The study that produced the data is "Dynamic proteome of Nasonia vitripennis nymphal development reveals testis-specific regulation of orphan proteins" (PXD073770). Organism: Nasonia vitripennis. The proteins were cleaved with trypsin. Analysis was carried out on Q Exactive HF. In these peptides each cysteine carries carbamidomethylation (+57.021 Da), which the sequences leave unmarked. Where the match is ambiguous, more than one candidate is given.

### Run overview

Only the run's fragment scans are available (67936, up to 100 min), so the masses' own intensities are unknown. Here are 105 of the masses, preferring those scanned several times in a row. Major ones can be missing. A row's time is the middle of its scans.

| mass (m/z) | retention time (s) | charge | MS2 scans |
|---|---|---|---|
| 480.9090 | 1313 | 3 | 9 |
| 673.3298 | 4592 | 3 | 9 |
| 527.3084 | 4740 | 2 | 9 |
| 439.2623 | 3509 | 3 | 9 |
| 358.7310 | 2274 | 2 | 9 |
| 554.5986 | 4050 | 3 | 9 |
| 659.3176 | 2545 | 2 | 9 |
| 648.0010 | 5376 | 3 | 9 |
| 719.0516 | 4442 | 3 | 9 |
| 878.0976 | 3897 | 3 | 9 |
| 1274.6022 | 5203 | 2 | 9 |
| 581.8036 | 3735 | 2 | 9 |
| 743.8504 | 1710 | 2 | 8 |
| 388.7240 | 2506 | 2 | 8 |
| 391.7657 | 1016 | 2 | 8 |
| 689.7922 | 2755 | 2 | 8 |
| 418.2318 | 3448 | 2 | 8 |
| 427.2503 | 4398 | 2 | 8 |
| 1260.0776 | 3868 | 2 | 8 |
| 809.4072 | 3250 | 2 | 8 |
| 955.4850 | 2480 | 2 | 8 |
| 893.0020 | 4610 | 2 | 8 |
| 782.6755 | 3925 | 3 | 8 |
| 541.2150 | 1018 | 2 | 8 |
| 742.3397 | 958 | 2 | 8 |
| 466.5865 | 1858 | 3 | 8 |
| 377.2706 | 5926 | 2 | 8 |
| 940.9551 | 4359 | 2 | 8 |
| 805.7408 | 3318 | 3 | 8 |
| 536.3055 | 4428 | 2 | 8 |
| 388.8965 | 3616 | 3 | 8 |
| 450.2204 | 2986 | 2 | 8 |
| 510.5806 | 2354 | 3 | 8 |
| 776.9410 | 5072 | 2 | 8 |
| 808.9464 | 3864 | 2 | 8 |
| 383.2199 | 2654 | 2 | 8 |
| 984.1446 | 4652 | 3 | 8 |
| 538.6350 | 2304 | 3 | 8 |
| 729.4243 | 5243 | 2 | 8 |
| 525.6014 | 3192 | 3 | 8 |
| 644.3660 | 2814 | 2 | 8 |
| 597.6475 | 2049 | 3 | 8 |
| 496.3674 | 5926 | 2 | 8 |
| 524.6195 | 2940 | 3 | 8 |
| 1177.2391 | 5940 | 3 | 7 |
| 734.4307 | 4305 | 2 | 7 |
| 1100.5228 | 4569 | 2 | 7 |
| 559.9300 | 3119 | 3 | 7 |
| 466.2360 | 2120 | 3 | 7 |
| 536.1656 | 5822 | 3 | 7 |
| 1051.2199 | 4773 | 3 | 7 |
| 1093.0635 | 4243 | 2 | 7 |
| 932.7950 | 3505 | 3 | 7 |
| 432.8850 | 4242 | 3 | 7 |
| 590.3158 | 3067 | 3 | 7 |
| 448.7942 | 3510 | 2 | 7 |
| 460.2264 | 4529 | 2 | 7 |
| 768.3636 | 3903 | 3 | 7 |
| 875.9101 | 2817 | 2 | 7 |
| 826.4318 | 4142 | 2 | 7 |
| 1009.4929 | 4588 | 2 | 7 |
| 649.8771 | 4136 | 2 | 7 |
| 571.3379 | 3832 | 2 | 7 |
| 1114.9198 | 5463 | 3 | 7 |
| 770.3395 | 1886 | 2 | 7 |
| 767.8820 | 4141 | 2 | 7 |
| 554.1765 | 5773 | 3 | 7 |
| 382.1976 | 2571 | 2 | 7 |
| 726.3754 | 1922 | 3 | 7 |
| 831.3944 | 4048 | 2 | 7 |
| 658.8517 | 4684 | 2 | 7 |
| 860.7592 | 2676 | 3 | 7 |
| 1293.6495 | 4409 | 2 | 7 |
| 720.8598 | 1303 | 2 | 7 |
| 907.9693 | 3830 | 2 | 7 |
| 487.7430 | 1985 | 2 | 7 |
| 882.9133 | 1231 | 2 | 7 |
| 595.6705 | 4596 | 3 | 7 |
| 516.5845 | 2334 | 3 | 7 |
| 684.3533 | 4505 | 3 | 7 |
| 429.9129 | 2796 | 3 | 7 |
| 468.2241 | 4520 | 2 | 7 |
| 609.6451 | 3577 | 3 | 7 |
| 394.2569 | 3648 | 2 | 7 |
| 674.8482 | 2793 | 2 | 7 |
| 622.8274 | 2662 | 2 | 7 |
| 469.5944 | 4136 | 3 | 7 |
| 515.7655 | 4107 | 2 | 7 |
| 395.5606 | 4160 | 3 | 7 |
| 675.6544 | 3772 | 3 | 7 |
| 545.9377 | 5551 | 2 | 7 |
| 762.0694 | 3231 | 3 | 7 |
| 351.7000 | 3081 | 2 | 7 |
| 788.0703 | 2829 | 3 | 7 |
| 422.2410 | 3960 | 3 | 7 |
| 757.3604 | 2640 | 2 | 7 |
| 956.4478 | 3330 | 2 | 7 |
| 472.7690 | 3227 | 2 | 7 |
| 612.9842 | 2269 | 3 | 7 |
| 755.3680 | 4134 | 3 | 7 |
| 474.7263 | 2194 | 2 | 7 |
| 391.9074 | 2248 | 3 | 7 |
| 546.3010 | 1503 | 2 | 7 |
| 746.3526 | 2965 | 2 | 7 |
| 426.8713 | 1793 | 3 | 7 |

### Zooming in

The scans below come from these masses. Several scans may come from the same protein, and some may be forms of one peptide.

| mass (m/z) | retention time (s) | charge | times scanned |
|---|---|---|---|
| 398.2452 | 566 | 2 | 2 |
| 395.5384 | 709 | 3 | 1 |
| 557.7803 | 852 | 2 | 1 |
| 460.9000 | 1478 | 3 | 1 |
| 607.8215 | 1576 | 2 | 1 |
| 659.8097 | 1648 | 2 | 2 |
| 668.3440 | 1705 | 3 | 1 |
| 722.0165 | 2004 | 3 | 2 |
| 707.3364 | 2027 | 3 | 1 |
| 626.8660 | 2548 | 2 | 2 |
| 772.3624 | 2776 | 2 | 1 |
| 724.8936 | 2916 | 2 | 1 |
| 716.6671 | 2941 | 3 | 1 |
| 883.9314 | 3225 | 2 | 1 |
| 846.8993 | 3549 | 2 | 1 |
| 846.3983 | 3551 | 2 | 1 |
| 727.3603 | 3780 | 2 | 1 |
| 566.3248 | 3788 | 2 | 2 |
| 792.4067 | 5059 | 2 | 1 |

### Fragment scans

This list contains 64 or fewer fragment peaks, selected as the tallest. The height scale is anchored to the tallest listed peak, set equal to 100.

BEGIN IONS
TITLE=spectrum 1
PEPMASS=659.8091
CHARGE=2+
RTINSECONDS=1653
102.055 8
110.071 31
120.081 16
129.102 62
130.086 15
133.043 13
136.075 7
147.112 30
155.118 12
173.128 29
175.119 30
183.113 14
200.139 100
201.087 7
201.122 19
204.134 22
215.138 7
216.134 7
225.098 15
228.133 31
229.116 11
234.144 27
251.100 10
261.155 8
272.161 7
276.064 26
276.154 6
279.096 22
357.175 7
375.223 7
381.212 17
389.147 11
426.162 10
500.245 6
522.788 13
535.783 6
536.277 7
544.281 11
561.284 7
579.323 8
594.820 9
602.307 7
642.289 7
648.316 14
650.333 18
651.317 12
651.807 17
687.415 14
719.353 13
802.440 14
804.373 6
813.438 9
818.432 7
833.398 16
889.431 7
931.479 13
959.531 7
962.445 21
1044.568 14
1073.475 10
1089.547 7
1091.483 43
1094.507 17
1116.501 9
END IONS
Peak identities: y1 at 147.11 | y2 at 276.15 | y3 at 375.22 | y5 at 561.28 | y6 at 648.32 | y7 at 719.35 | y8 at 833.40 | y9 at 962.45 | y10 at 1091.48 | b2 at 228.13 | b3 at 357.18 | y1-H2O at 129.10 | y1-NH3 at 130.09 | y10-H2O at 1073.48 | a2 at 200.14 | E immonium at 102.06
Sequence: NIEENASADVEK
Probability correct: 0.99
From: Ras-related protein Rab-8A (100115259, A0A7M7G2W1)

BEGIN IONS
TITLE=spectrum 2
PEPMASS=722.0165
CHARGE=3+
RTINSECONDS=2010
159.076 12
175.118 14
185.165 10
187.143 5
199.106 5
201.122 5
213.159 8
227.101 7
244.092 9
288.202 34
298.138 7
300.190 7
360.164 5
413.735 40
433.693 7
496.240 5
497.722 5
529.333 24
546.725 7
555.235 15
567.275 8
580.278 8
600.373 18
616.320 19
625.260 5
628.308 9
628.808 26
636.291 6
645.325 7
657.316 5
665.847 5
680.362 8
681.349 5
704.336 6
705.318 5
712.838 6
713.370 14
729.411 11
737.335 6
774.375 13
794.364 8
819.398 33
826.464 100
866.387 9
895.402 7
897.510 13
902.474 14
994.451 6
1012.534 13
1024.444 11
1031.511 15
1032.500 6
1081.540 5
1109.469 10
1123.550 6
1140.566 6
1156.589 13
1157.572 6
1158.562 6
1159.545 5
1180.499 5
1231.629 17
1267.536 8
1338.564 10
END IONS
Peak identities: y5 at 529.33 | y6 at 600.37 | y7 at 729.41 | y8 at 826.46 | y8(2+) at 413.74 | y9 at 897.51 | y10 at 1012.53 | b2 at 159.08 | b7 at 794.36 | b8 at 895.40 | b9 at 1024.44 | b11 at 1267.54 | b12 at 1338.56 | y11-NH3 at 1123.55 | b11-H2O(2+) at 625.26 | int APE at 298.14 | int PEAPT at 496.24 | int PEAPTA at 567.28 | int PIHCQ at 636.29 | int PIHCQT at 737.34
Sequence: SAPIHCQTEQDAPEAPTAIK
Probability correct: 0.99
From: Down syndrome cell adhesion molecule-like protein Dscam2 (A0A7M7QEL2)
Likely interfering peptide: LVSLEKENQDLR [z=2] - y1 at 175.12 | b2 at 213.16 | y2 at 288.20 | b3 at 300.19 | y5 at 645.33 | y6 at 774.38 | y8 at 1031.51 | y10 at 1231.63

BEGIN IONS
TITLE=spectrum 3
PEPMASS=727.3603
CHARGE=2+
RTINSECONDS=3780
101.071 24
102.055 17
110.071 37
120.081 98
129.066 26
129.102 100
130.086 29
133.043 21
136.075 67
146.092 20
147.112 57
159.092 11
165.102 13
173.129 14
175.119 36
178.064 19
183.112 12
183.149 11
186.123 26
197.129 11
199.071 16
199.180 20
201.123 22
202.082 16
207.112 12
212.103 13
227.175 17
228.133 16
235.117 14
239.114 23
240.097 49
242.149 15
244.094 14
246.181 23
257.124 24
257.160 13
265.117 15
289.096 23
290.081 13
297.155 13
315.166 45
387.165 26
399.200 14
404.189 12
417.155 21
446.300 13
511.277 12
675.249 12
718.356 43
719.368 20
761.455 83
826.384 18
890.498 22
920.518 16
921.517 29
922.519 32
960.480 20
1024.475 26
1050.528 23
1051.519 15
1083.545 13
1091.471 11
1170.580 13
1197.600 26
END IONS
Peak identities: y1 at 147.11 | y2 at 246.18 | y4 at 446.30 | y7 at 761.46 | y8 at 890.50 | y9 at 1050.53 | y10 at 1197.60 | b2 at 257.12 | b3 at 404.19 | y1-H2O at 129.10 | y1-NH3 at 130.09 | b2-H2O at 239.11 | b2-NH3 at 240.10 | b3-NH3 at 387.17 | b5-H2O at 675.25 | b9-H2O at 1091.47 | a1 at 101.07 | precursor-H2O(2+) at 718.36 | E immonium at 102.06 | F immonium at 120.08 | C(cam) immonium at 133.04
Sequence: QQFCEPFATVVK
Probability correct: 0.99
From: Echinoid (A0A7M7M752)

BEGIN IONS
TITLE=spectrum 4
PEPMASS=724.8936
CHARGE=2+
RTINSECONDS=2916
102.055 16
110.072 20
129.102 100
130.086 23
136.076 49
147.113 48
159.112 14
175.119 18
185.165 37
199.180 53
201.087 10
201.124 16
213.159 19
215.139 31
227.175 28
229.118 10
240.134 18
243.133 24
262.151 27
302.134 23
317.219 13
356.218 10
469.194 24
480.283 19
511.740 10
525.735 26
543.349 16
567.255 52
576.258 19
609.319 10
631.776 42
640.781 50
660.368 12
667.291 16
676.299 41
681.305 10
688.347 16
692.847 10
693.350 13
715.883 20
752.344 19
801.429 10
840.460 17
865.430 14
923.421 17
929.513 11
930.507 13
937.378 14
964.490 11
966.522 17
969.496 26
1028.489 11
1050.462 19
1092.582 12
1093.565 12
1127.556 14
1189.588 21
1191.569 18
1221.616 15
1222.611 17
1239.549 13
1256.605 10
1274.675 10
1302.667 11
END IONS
Peak identities: y1 at 147.11 | y3 at 317.22 | y4 at 480.28 | y5 at 609.32 | y12(2+) at 660.37 | b8 at 840.46 | b9 at 969.50 | b11 at 1189.59 | b12 at 1302.67 | y1-H2O at 129.10 | y1-NH3 at 130.09 | a1 at 102.06 | a12 at 1274.68 | precursor-H2O(2+) at 715.88 | Y immonium at 136.08
Sequence: ERGEALAIEYGIK
Probability correct: 0.99
From: Ras-related protein Rab-8A (100115259, A0A7M7G2W1)

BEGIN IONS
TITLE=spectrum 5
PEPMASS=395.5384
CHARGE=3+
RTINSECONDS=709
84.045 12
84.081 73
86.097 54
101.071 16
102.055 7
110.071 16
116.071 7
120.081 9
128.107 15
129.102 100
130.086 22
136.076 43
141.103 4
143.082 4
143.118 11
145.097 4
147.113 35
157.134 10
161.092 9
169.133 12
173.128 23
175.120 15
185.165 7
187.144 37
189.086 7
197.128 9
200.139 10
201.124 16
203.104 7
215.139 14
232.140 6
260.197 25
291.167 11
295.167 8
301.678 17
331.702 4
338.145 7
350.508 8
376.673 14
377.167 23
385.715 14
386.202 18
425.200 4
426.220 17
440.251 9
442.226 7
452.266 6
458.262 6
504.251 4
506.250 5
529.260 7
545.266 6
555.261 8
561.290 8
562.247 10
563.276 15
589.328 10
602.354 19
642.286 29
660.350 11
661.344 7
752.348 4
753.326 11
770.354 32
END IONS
Peak identities: y1 at 175.12 | y2 at 232.14 | y4 at 426.22 | y5 at 555.26 | y6 at 642.29 | y7 at 770.35 | y8(2+) at 442.23 | b2 at 201.12 | y7-H2O at 752.35 | y7-NH3 at 753.33 | y7-H2O(2+) at 376.67 | y7-NH3(2+) at 377.17 | a2 at 173.13 | E-H2O immonium at 84.05 | L/I immonium at 86.10 | Q immonium at 101.07 | E immonium at 102.06 | H immonium at 110.07
Sequence: VTTIQSEGHGR
Probability correct: 0.99
From: Echinoid (A0A7M7M752)

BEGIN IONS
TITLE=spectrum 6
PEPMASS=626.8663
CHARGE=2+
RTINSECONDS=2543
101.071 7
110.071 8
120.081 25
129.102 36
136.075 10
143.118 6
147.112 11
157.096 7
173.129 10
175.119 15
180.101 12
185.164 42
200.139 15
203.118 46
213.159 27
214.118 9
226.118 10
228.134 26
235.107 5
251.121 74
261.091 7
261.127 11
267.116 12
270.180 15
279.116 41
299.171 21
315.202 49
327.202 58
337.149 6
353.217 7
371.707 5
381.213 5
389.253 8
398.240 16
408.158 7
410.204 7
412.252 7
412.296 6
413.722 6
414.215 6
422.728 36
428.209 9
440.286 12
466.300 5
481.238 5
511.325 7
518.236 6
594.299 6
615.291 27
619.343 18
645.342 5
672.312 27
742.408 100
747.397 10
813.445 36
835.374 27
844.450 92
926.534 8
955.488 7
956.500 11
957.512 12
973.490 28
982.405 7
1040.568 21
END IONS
Peak identities: y1 at 147.11 | y3 at 315.20 | y8 at 742.41 | y8(2+) at 371.71 | y9 at 813.45 | y10 at 926.53 | y11 at 1040.57 | b2 at 213.16 | b3 at 327.20 | b4 at 440.29 | b5 at 511.33 | y1-H2O at 129.10 | y2-H2O at 200.14 | a2 at 185.16 | int NLA at 299.17 | int VNLA at 398.24
Sequence: IVNLAPSGSVPAK
Probability correct: 0.99
From: Down syndrome cell adhesion molecule-like protein Dscam2 (A0A7M7QEL2)
Likely interfering peptide: FMEPQTETIR [z=2] - y1 at 175.12 | b2 at 279.12 | b3 at 408.16 | y5 at 619.34 | y6 at 747.40 | y7 at 844.45 | y8 at 973.49

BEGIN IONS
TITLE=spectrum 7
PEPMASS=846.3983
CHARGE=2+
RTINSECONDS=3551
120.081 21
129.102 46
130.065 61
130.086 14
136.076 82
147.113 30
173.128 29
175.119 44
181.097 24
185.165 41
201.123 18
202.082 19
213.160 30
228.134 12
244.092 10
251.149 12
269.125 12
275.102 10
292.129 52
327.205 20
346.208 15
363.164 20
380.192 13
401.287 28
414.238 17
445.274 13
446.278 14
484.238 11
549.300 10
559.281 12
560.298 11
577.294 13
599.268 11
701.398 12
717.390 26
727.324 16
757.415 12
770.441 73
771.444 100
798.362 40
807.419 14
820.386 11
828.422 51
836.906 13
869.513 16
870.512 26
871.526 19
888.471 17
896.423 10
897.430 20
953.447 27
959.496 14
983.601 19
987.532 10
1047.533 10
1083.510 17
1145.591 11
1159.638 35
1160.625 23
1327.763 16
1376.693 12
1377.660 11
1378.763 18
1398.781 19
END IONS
Peak identities: y1 at 175.12 | y10 at 888.47 | y11 at 987.53 | y13 at 1145.59 | y15 at 1376.69 | b2 at 244.09 | precursor-H2O(2+) at 836.91
Sequence: QDAACSAVMGAAVAVGGR as its M+1 isotope
Probability correct: 0.25
Next best: Q(deam)DAACSAVMGAAVAVGGR (0.05)
The extra dalton could be deamidation or an isotope peak.
From: Golgin-45 (100123620, A0A7M7G8M9), if the peptide is right

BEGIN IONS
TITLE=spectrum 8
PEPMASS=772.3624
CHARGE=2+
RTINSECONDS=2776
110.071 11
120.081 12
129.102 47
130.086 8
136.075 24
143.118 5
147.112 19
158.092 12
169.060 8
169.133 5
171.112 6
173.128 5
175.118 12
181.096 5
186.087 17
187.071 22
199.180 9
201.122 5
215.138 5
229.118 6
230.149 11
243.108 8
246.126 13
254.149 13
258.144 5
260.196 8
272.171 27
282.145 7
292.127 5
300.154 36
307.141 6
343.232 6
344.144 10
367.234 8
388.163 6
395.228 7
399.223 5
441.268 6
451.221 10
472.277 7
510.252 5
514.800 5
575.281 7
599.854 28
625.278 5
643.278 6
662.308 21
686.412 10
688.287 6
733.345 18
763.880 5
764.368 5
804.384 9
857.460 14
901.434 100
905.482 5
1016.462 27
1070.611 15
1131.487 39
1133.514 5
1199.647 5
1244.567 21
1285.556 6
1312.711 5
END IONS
Peak identities: y1 at 175.12 | y2 at 272.17 | y5 at 575.28 | y6 at 662.31 | y7 at 733.35 | y8 at 804.38 | y9 at 901.43 | y9(2+) at 451.22 | y10 at 1016.46 | y11 at 1131.49 | y12 at 1244.57 | b2 at 187.07 | b3 at 300.15 | y1-NH3 at 158.09 | b2-H2O at 169.06 | b3-H2O at 282.15 | b4-H2O at 395.23 | b5-H2O at 510.25 | b6-H2O at 625.28 | int GI-CO at 143.12 | int GI at 171.11 | int LD-CO at 201.12 | int LD at 229.12 | int LDD at 344.14 | int GILD at 399.22
Sequence: EGILDDPAASSSEPR
Probability correct: 0.99
From: Echinoid (A0A7M7M752)

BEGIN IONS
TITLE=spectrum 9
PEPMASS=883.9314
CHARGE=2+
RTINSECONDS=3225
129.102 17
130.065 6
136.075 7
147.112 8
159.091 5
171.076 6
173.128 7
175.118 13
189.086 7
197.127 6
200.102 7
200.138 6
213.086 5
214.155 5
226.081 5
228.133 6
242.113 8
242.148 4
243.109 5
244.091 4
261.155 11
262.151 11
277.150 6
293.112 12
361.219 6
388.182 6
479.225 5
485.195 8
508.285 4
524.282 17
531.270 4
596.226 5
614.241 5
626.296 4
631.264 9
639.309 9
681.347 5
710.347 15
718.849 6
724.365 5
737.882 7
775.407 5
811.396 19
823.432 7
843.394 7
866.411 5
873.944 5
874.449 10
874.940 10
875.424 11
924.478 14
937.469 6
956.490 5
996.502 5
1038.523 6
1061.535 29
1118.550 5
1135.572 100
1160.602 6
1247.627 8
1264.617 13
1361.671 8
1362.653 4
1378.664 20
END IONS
Peak identities: y1 at 175.12 | y4 at 508.29 | y6 at 724.37 | y7 at 811.40 | y8 at 924.48 | y9 at 1061.54 | y9(2+) at 531.27 | y10 at 1160.60 | y11 at 1247.63 | y12 at 1361.67 | y12(2+) at 681.35 | y13(2+) at 737.88 | b2 at 293.11 | b7 at 843.39 | b8 at 956.49 | b3-H2O at 388.18 | precursor-H2O(2+) at 874.94 | precursor-NH3(2+) at 875.42 | Y immonium at 136.08
Sequence: YEINSVHLSSEGIYR
Probability correct: 0.90
From: Echinoid (A0A7M7M752)
Likely interfering peptide: TSAQNEPTNLADYVSR [z=2] - b2 at 189.09 | y2 at 262.15 | y3 at 361.22 | y4 at 524.28 | b6 at 631.26 | y5 at 639.31 | y6 at 710.35 | y7 at 823.43 | y8 at 937.47 | y9 at 1038.52 | y10 at 1135.57 | y11 at 1264.62 | y12 at 1378.66

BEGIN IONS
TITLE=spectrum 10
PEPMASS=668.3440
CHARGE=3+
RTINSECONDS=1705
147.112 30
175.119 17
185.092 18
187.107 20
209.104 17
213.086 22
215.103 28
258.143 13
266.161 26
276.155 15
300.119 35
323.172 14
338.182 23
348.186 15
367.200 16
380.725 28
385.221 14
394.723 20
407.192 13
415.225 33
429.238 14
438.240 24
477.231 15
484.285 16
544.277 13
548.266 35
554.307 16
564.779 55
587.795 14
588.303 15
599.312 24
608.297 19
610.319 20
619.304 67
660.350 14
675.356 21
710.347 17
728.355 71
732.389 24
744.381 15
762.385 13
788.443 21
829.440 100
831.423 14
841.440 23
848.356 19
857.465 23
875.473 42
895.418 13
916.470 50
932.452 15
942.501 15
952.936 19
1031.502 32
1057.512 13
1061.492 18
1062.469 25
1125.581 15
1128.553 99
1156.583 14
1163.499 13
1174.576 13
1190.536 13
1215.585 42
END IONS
Peak identities: y1 at 147.11 | y3 at 348.19 | y4 at 477.23 | y5 at 548.27 | y6 at 619.30 | y7 at 732.39 | y8 at 829.44 | y8(2+) at 415.23 | y9 at 916.47 | y10 at 1031.50 | y11 at 1128.55 | y11(2+) at 564.78 | y12 at 1215.59 | y12(2+) at 608.30 | b2 at 266.16 | b7 at 675.36 | b7(2+) at 338.18 | b8 at 788.44 | b8(2+) at 394.72 | b9 at 875.47 | b9(2+) at 438.24 | b11(2+) at 544.28 | b12 at 1174.58 | b12(2+) at 587.80 | b9-H2O at 857.47 | b9-H2O(2+) at 429.24 | b12-H2O at 1156.58 | int SP at 185.09 | int PD at 213.09 | int SPD at 300.12 | int PGPA at 323.17
Sequence: HKPGPASISPDSPIAAENSK
Probability correct: 0.99
From: Echinoid (A0A7M7M752)
Likely interfering peptide: VDESSKSDVDTIEDVHTK [z=3] - b2 at 215.10 | y3 at 385.22 | y4 at 484.29 | y5 at 599.31 | y6 at 728.36 | y7 at 841.44 | b8 at 848.36 | y9 at 1057.51 | b11 at 1163.50

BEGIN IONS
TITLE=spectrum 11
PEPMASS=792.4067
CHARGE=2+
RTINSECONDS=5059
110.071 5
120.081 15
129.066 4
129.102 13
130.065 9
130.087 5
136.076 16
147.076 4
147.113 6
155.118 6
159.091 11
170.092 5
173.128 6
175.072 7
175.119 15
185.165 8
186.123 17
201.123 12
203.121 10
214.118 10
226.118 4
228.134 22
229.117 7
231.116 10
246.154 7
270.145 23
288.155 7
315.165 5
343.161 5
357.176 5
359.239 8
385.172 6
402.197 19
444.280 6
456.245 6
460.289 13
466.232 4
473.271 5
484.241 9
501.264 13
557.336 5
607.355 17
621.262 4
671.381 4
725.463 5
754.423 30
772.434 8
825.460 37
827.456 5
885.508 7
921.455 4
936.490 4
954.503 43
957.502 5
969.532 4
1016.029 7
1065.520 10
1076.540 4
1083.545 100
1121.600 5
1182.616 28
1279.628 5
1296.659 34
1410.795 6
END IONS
Peak identities: y1 at 175.12 | y2 at 246.15 | y3 at 359.24 | y4 at 460.29 | y5 at 607.36 | y6 at 754.42 | y7 at 825.46 | y8 at 954.50 | y9 at 1083.55 | y10 at 1182.62 | y11 at 1296.66 | b2 at 175.07 | b3 at 288.16 | b4 at 402.20 | b5 at 501.26 | y8-H2O at 936.49 | y9-H2O at 1065.52 | y11-NH3 at 1279.63 | b3-H2O at 270.15 | b4-NH3 at 385.17 | b5-NH3 at 484.24 | a2 at 147.08 | a5 at 473.27 | int SI-CO at 173.13 | int NV-CO at 186.12 | int SI at 201.12 | int NV at 214.12 | int IN at 228.13 | int VE at 229.12 | int SIN at 315.17 | int NVE at 343.16 | int INVE at 456.25 | F immonium at 120.08
Sequence: SSINVEEAFFTLAR
Probability correct: 0.99
From: Ras-related protein Rab-8A (100115259, A0A7M7G2W1)

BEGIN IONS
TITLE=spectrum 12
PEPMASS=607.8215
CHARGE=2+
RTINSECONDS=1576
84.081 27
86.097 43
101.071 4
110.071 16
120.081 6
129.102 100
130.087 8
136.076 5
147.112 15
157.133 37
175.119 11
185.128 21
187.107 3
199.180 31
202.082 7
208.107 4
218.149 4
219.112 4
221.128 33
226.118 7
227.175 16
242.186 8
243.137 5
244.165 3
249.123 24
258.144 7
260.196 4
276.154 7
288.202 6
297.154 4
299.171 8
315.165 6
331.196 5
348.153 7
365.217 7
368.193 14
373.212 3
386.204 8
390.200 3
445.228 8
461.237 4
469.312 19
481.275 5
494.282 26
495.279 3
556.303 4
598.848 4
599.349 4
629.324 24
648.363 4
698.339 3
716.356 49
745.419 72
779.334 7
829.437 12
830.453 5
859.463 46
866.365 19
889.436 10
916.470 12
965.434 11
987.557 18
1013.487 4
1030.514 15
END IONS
Peak identities: y1 at 147.11 | y3 at 331.20 | y7 at 629.32 | y7(2+) at 315.17 | y8 at 716.36 | y9 at 829.44 | y10 at 916.47 | y11 at 1030.51 | b2 at 185.13 | b3 at 299.17 | b4 at 386.20 | y1-H2O at 129.10 | y1-NH3 at 130.09 | y8-H2O at 698.34 | y11-NH3 at 1013.49 | b4-H2O at 368.19 | b5-H2O at 481.28 | a2 at 157.13 | int SGG at 202.08 | K-NH3 immonium at 84.08 | L/I immonium at 86.10
Sequence: AINSISPSGGPSK
Probability correct: 0.99
From: Echinoid (A0A7M7M752)
Likely interfering peptide: IIKNPTTASLR [z=2] - y1 at 175.12 | b2 at 227.18 | y2 at 288.20 | b4 at 469.31 | y6 at 648.36 | y7 at 745.42 | y8 at 859.46 | y9 at 987.56

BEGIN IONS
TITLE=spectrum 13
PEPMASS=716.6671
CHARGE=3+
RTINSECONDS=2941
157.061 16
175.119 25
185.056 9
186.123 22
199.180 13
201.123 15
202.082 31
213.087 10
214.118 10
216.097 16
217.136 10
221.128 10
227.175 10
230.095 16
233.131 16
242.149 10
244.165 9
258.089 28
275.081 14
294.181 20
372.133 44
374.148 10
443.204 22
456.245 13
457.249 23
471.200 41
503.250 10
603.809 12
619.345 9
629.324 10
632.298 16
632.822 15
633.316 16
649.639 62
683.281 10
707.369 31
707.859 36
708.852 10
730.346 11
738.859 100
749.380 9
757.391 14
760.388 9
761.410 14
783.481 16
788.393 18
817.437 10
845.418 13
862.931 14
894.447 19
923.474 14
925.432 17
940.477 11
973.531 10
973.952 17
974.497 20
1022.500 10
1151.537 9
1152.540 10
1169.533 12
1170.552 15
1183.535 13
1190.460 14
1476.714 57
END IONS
Peak identities: y2 at 294.18 | y5 at 629.32 | y6 at 757.39 | y7 at 894.45 | y8 at 1022.50 | y9 at 1151.54 | y10(2+) at 632.82 | y12 at 1476.71 | y12(2+) at 738.86 | y13(2+) at 788.39 | y14(2+) at 845.42 | y15(2+) at 925.43 | y16(2+) at 973.95 | y16(3+) at 649.64 | b2 at 202.08 | y8-NH3(2+) at 503.25 | y12-NH3(2+) at 730.35 | b2-NH3 at 185.06 | int NPC at 372.13 | int CNV at 374.15 | int PCNV at 471.20 | int PCNVPD at 683.28 | y9 M+1 at 1152.54
Sequence: SNPCNVPDLEQHQTYAFK
Probability correct: 0.99
From: Echinoid (A0A7M7M752)

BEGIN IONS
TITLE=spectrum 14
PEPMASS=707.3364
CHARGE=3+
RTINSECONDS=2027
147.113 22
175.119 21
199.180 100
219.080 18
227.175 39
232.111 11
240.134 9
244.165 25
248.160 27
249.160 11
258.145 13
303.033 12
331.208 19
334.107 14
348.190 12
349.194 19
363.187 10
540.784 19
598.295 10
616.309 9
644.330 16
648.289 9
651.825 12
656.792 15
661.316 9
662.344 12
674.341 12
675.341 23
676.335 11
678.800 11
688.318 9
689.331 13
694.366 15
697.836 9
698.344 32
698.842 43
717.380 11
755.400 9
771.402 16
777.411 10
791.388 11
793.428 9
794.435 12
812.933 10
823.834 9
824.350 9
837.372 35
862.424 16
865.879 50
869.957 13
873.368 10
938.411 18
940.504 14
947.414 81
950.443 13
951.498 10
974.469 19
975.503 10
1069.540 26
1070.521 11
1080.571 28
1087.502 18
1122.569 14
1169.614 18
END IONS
Peak identities: y1 at 147.11 | y2 at 248.16 | y3 at 363.19 | y8 at 950.44 | y9 at 1087.50 | y14(2+) at 837.37 | y15(2+) at 865.88 | y16(2+) at 947.41 | b2 at 227.18 | y16-H2O(2+) at 938.41 | a2 at 199.18
Sequence: IIYGPSESWHDENTKDTK
Probability correct: 0.90
From: Down syndrome cell adhesion molecule-like protein Dscam2 (A0A7M7QEL2)
Likely interfering peptide: TSGVEFVNYNKR [z=2] - y1 at 175.12 | y5 at 694.37 | y6 at 793.43 | y7 at 940.50 | y8 at 1069.54

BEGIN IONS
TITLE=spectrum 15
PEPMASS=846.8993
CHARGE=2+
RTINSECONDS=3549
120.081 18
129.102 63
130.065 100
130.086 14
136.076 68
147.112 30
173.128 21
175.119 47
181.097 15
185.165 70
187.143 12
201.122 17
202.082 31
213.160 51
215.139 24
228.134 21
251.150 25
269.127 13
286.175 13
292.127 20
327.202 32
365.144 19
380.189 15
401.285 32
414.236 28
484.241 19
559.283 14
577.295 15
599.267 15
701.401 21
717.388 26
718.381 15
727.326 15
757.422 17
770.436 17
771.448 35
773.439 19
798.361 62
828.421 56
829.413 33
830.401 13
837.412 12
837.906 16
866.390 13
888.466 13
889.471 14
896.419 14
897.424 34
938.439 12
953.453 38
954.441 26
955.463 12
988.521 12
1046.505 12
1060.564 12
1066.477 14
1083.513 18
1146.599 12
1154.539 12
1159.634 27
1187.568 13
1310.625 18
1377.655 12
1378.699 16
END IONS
Peak identities: y1 at 175.12 | y9 at 757.42 | y10 at 888.47 | y10 M+1 at 889.47
Sequence: Q(deam)DAACSAVMGAAVAVGGR as its M+1 isotope
Probability correct: 0.25
Next best: QDAACSAVMGAAVAVGGR as its M+2 isotope (0.05)
The extra dalton could be deamidation or an isotope peak.
From: Golgin-45 (100123620, A0A7M7G8M9), if the peptide is right

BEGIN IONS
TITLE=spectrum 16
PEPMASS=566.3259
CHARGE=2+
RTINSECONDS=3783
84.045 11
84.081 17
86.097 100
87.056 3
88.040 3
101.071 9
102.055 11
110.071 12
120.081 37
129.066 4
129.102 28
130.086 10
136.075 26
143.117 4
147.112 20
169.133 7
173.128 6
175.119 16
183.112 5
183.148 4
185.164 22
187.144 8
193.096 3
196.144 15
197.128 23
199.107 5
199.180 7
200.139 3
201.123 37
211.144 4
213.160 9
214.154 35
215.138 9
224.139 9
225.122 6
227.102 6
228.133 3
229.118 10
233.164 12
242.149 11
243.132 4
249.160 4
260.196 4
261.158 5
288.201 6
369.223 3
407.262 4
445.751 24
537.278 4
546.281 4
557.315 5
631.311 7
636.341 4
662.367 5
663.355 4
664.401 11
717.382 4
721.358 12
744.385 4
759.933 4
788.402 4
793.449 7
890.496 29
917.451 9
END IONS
Peak identities: y1 at 147.11 | y2 at 260.20 | y3 at 407.26 | y6 at 664.40 | y7 at 793.45 | y8 at 890.50 | y8(2+) at 445.75 | b2 at 242.15 | y1-H2O at 129.10 | y1-NH3 at 130.09 | b2-H2O at 224.14 | b2-NH3 at 225.12 | a1 at 101.07 | a2 at 214.15 | precursor-H2O(2+) at 557.32 | int SL-CO at 173.13 | int SL-H2O at 183.11 | int LP-CO at 183.15 | int PE-CO at 199.11 | int SL at 201.12 | int LP at 211.14 | int PE at 227.10 | int LF-CO at 233.16 | int LF at 261.16 | int PEGSLF at 631.31 | E-H2O immonium at 84.05 | K-NH3 immonium at 84.08 | L/I immonium at 86.10 | E immonium at 102.06 | F immonium at 120.08
Sequence: QLPEGSLFIK
Probability correct: 0.99
From: Down syndrome cell adhesion molecule-like protein Dscam2 (A0A7M7QEL2)

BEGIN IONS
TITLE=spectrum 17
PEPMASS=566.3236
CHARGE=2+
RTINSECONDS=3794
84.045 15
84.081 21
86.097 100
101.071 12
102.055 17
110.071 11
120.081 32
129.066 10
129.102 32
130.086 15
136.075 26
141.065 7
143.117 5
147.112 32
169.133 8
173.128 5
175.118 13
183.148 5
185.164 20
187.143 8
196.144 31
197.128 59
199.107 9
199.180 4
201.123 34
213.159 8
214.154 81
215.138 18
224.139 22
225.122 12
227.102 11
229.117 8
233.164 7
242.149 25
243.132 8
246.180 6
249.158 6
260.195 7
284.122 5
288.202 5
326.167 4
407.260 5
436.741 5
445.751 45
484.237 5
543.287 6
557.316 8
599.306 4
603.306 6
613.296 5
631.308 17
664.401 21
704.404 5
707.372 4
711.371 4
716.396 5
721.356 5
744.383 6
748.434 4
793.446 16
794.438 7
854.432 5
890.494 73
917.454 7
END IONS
Same precursor as scan 16 and at about the same time. Recurring here: that scan's b2, y1, y2, y3, y6, y7, y8 and y8(2+).
Peak identities: y1 at 147.11 | y2 at 260.20 | y3 at 407.26 | y6 at 664.40 | y7 at 793.45 | y8 at 890.49 | y8(2+) at 445.75 | b2 at 242.15 | y1-H2O at 129.10 | y1-NH3 at 130.09 | b2-H2O at 224.14 | b2-NH3 at 225.12 | b7-H2O at 707.37 | b8-H2O at 854.43 | a1 at 101.07 | a2 at 214.15 | precursor-H2O(2+) at 557.32 | int SL-CO at 173.13 | int PE-CO at 199.11 | int SL at 201.12 | int PE at 227.10 | int PEG at 284.12 | int PEGSL at 484.24 | int PEGSLF at 631.31 | E-H2O immonium at 84.05 | K-NH3 immonium at 84.08 | L/I immonium at 86.10 | E immonium at 102.06 | F immonium at 120.08
Sequence: QLPEGSLFIK
Probability correct: 0.99
From: Down syndrome cell adhesion molecule-like protein Dscam2 (A0A7M7QEL2)

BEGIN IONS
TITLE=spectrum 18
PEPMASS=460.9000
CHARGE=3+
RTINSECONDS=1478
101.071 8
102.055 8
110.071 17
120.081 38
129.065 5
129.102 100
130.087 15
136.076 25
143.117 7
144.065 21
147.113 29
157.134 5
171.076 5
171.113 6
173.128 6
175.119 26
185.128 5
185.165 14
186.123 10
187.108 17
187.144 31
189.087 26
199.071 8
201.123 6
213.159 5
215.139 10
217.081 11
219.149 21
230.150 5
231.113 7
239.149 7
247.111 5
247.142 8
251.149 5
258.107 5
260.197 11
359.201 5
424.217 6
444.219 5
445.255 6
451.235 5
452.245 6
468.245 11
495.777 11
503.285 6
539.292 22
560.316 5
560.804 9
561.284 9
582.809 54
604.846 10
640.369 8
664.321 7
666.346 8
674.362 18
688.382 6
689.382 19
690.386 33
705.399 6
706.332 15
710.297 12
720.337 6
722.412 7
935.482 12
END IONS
Peak identities: y1 at 175.12 | y7(2+) at 445.26 | y8(2+) at 495.78 | y9(2+) at 539.29 | y10(2+) at 582.81 | b2 at 217.08 | b2-H2O at 199.07 | a2 at 189.09 | Y immonium at 136.08
Sequence: DTSSTYNAPLRR
Probability correct: 0.90
From: WD repeat-containing protein 55 homolog (A0A7M7QLL5)

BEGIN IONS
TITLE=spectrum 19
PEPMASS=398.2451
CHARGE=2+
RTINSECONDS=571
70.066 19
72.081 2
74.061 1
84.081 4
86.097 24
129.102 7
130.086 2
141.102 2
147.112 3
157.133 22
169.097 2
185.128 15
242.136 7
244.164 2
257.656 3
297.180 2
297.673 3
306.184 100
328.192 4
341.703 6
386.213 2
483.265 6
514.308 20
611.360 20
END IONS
Peak identities: y1 at 147.11 | y4 at 514.31 | y4(2+) at 257.66 | y5 at 611.36 | y5(2+) at 306.18 | y6(2+) at 341.70 | b2 at 185.13 | y1-H2O at 129.10 | y1-NH3 at 130.09 | y5-NH3(2+) at 297.67 | a2 at 157.13 | int AP-CO at 141.10 | int AP at 169.10 | P immonium at 70.07 | K-NH3 immonium at 84.08 | L/I immonium at 86.10
Sequence: IAPPNRK
Probability correct: 0.80
From: Down syndrome cell adhesion molecule-like protein Dscam2 (A0A7M7QEL2), if the peptide is right

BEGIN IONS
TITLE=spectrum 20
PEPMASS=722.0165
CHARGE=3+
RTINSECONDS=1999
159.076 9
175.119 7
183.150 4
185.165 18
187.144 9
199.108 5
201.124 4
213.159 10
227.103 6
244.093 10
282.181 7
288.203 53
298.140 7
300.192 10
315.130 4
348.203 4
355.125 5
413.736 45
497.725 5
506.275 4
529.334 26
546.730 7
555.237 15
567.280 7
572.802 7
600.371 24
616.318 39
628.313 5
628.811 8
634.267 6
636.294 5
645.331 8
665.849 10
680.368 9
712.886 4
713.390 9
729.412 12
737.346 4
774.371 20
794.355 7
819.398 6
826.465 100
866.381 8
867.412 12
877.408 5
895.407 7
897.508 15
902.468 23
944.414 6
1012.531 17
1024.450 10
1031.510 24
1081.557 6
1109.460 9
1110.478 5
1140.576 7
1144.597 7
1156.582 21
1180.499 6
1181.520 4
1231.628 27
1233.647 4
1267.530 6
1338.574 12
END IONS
The same precursor as scan 2 and at about the same time. Shared peaks include that scan's b12, y5, y6, y7, y8, y8(2+), y9 and y10.
Peak identities: y5 at 529.33 | y6 at 600.37 | y7 at 729.41 | y8 at 826.47 | y8(2+) at 413.74 | y9 at 897.51 | y10 at 1012.53 | y11 at 1140.58 | b2 at 159.08 | b5 at 506.28 | b7 at 794.36 | b8 at 895.41 | b9 at 1024.45 | b11 at 1267.53 | b11(2+) at 634.27 | b12 at 1338.57 | b18-NH3(2+) at 944.41 | a8 at 867.41 | int API at 282.18 | int APE at 298.14 | int QDA at 315.13 | int PIH at 348.20 | int PEAPTA at 567.28 | int PIHCQ at 636.29
Sequence: SAPIHCQTEQDAPEAPTAIK
Probability correct: 0.99
From: Down syndrome cell adhesion molecule-like protein Dscam2 (A0A7M7QEL2)
Likely interfering peptide: LVSLEKENQDLR [z=2] - y1 at 175.12 | b2 at 213.16 | y2 at 288.20 | b3 at 300.19 | y5 at 645.33 | y6 at 774.37 | y7 at 902.47 | y8 at 1031.51 | y9 at 1144.60 | b10 at 1156.58 | y10 at 1231.63

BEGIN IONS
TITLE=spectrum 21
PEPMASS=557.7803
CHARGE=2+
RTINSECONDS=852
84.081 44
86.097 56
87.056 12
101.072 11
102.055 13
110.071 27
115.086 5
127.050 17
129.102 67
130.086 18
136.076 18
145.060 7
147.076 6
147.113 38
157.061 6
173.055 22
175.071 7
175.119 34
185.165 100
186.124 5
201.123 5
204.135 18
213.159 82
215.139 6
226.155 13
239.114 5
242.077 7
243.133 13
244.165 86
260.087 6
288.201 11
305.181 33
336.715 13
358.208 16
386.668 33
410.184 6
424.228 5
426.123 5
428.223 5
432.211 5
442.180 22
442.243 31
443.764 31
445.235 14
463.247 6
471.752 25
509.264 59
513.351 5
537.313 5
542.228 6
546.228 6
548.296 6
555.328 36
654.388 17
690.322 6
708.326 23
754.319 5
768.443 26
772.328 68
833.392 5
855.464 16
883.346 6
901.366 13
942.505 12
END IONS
Peak identities: y1 at 147.11 | y2 at 204.14 | y3 at 305.18 | y4 at 442.24 | y5 at 555.33 | y6 at 654.39 | y7 at 768.44 | y8 at 855.46 | y9 at 942.51 | y9(2+) at 471.75 | b2 at 173.06 | b3 at 260.09 | y1-H2O at 129.10 | y1-NH3 at 130.09 | y2-H2O at 186.12 | y4-H2O at 424.23 | y5-H2O at 537.31 | y9-NH3(2+) at 463.25 | b3-H2O at 242.08 | b6-H2O at 542.23 | a2 at 145.06 | K-NH3 immonium at 84.08 | L/I immonium at 86.10 | N immonium at 87.06 | H immonium at 110.07
Sequence: GDSSNVLHTGK
Probability correct: 0.99
From: Echinoid (A0A7M7M752)

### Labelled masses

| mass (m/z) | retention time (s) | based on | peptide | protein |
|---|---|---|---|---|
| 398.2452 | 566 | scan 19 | IAPPNRK (uncertain) | Down syndrome cell adhesion molecule-like protein Dscam2 (A0A7M7QEL2), if the peptide is right |
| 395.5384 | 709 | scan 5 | VTTIQSEGHGR | Echinoid (A0A7M7M752) |
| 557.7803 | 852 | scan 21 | GDSSNVLHTGK | Echinoid (A0A7M7M752) |
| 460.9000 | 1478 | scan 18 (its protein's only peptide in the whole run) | DTSSTYNAPLRR | WD repeat-containing protein 55 homolog (A0A7M7QLL5) (rests on one peptide) |
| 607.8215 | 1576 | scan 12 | AINSISPSGGPSK | Echinoid (A0A7M7M752) |
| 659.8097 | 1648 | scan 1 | NIEENASADVEK | Ras-related protein Rab-8A (A0A7M7G2W1) |
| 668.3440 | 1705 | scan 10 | HKPGPASISPDSPIAAENSK | Echinoid (A0A7M7M752) |
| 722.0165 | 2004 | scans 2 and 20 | SAPIHCQTEQDAPEAPTAIK | Down syndrome cell adhesion molecule-like protein Dscam2 (A0A7M7QEL2) |
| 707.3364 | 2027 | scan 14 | IIYGPSESWHDENTKDTK | Down syndrome cell adhesion molecule-like protein Dscam2 (A0A7M7QEL2) |
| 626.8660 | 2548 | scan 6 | IVNLAPSGSVPAK | Down syndrome cell adhesion molecule-like protein Dscam2 (A0A7M7QEL2) |
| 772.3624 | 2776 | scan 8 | EGILDDPAASSSEPR | Echinoid (A0A7M7M752) |
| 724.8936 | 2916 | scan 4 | ERGEALAIEYGIK | Ras-related protein Rab-8A (A0A7M7G2W1) |
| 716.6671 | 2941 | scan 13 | SNPCNVPDLEQHQTYAFK | Echinoid (A0A7M7M752) |
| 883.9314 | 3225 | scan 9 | YEINSVHLSSEGIYR | Echinoid (A0A7M7M752) |
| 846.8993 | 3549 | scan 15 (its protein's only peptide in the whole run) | Q(deam)DAACSAVMGAAVAVGGR as its M+1 isotope (only a guess) | Golgin-45 (A0A7M7G8M9), if the peptide is right (rests on one peptide) |
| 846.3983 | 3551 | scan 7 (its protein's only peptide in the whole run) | QDAACSAVMGAAVAVGGR as its M+1 isotope (only a guess) | Golgin-45 (A0A7M7G8M9), if the peptide is right (rests on one peptide) |
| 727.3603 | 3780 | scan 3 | QQFCEPFATVVK | Echinoid (A0A7M7M752) |
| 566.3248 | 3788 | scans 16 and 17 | QLPEGSLFIK | Down syndrome cell adhesion molecule-like protein Dscam2 (A0A7M7QEL2) |
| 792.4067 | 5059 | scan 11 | SSINVEEAFFTLAR | Ras-related protein Rab-8A (A0A7M7G2W1) |

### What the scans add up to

- Scans 1, 4 and 11: 3 peptides of Ras-related protein Rab-8A (100115259, A0A7M7G2W1). These scans cover residues 105-116, 134-146 and 154-167 of its 209 residues.
- Scans 2, 6, 14, 16, 17 and 20: 4 peptides of Down syndrome cell adhesion molecule-like protein Dscam2 (A0A7M7QEL2). These scans cover residues 1162-1179, 1213-1232, 1311-1323 and 1370-1379 of its 2017 residues. Scan 19 may belong here too.
- Scans 3, 5, 8, 9, 10, 12, 13 and 21: 8 peptides of Echinoid (A0A7M7M752). These scans cover residues 174-184, 378-390, 404-423, 460-474, 548-558, 784-801, 886-900 and 1127-1138 of its 1196 residues.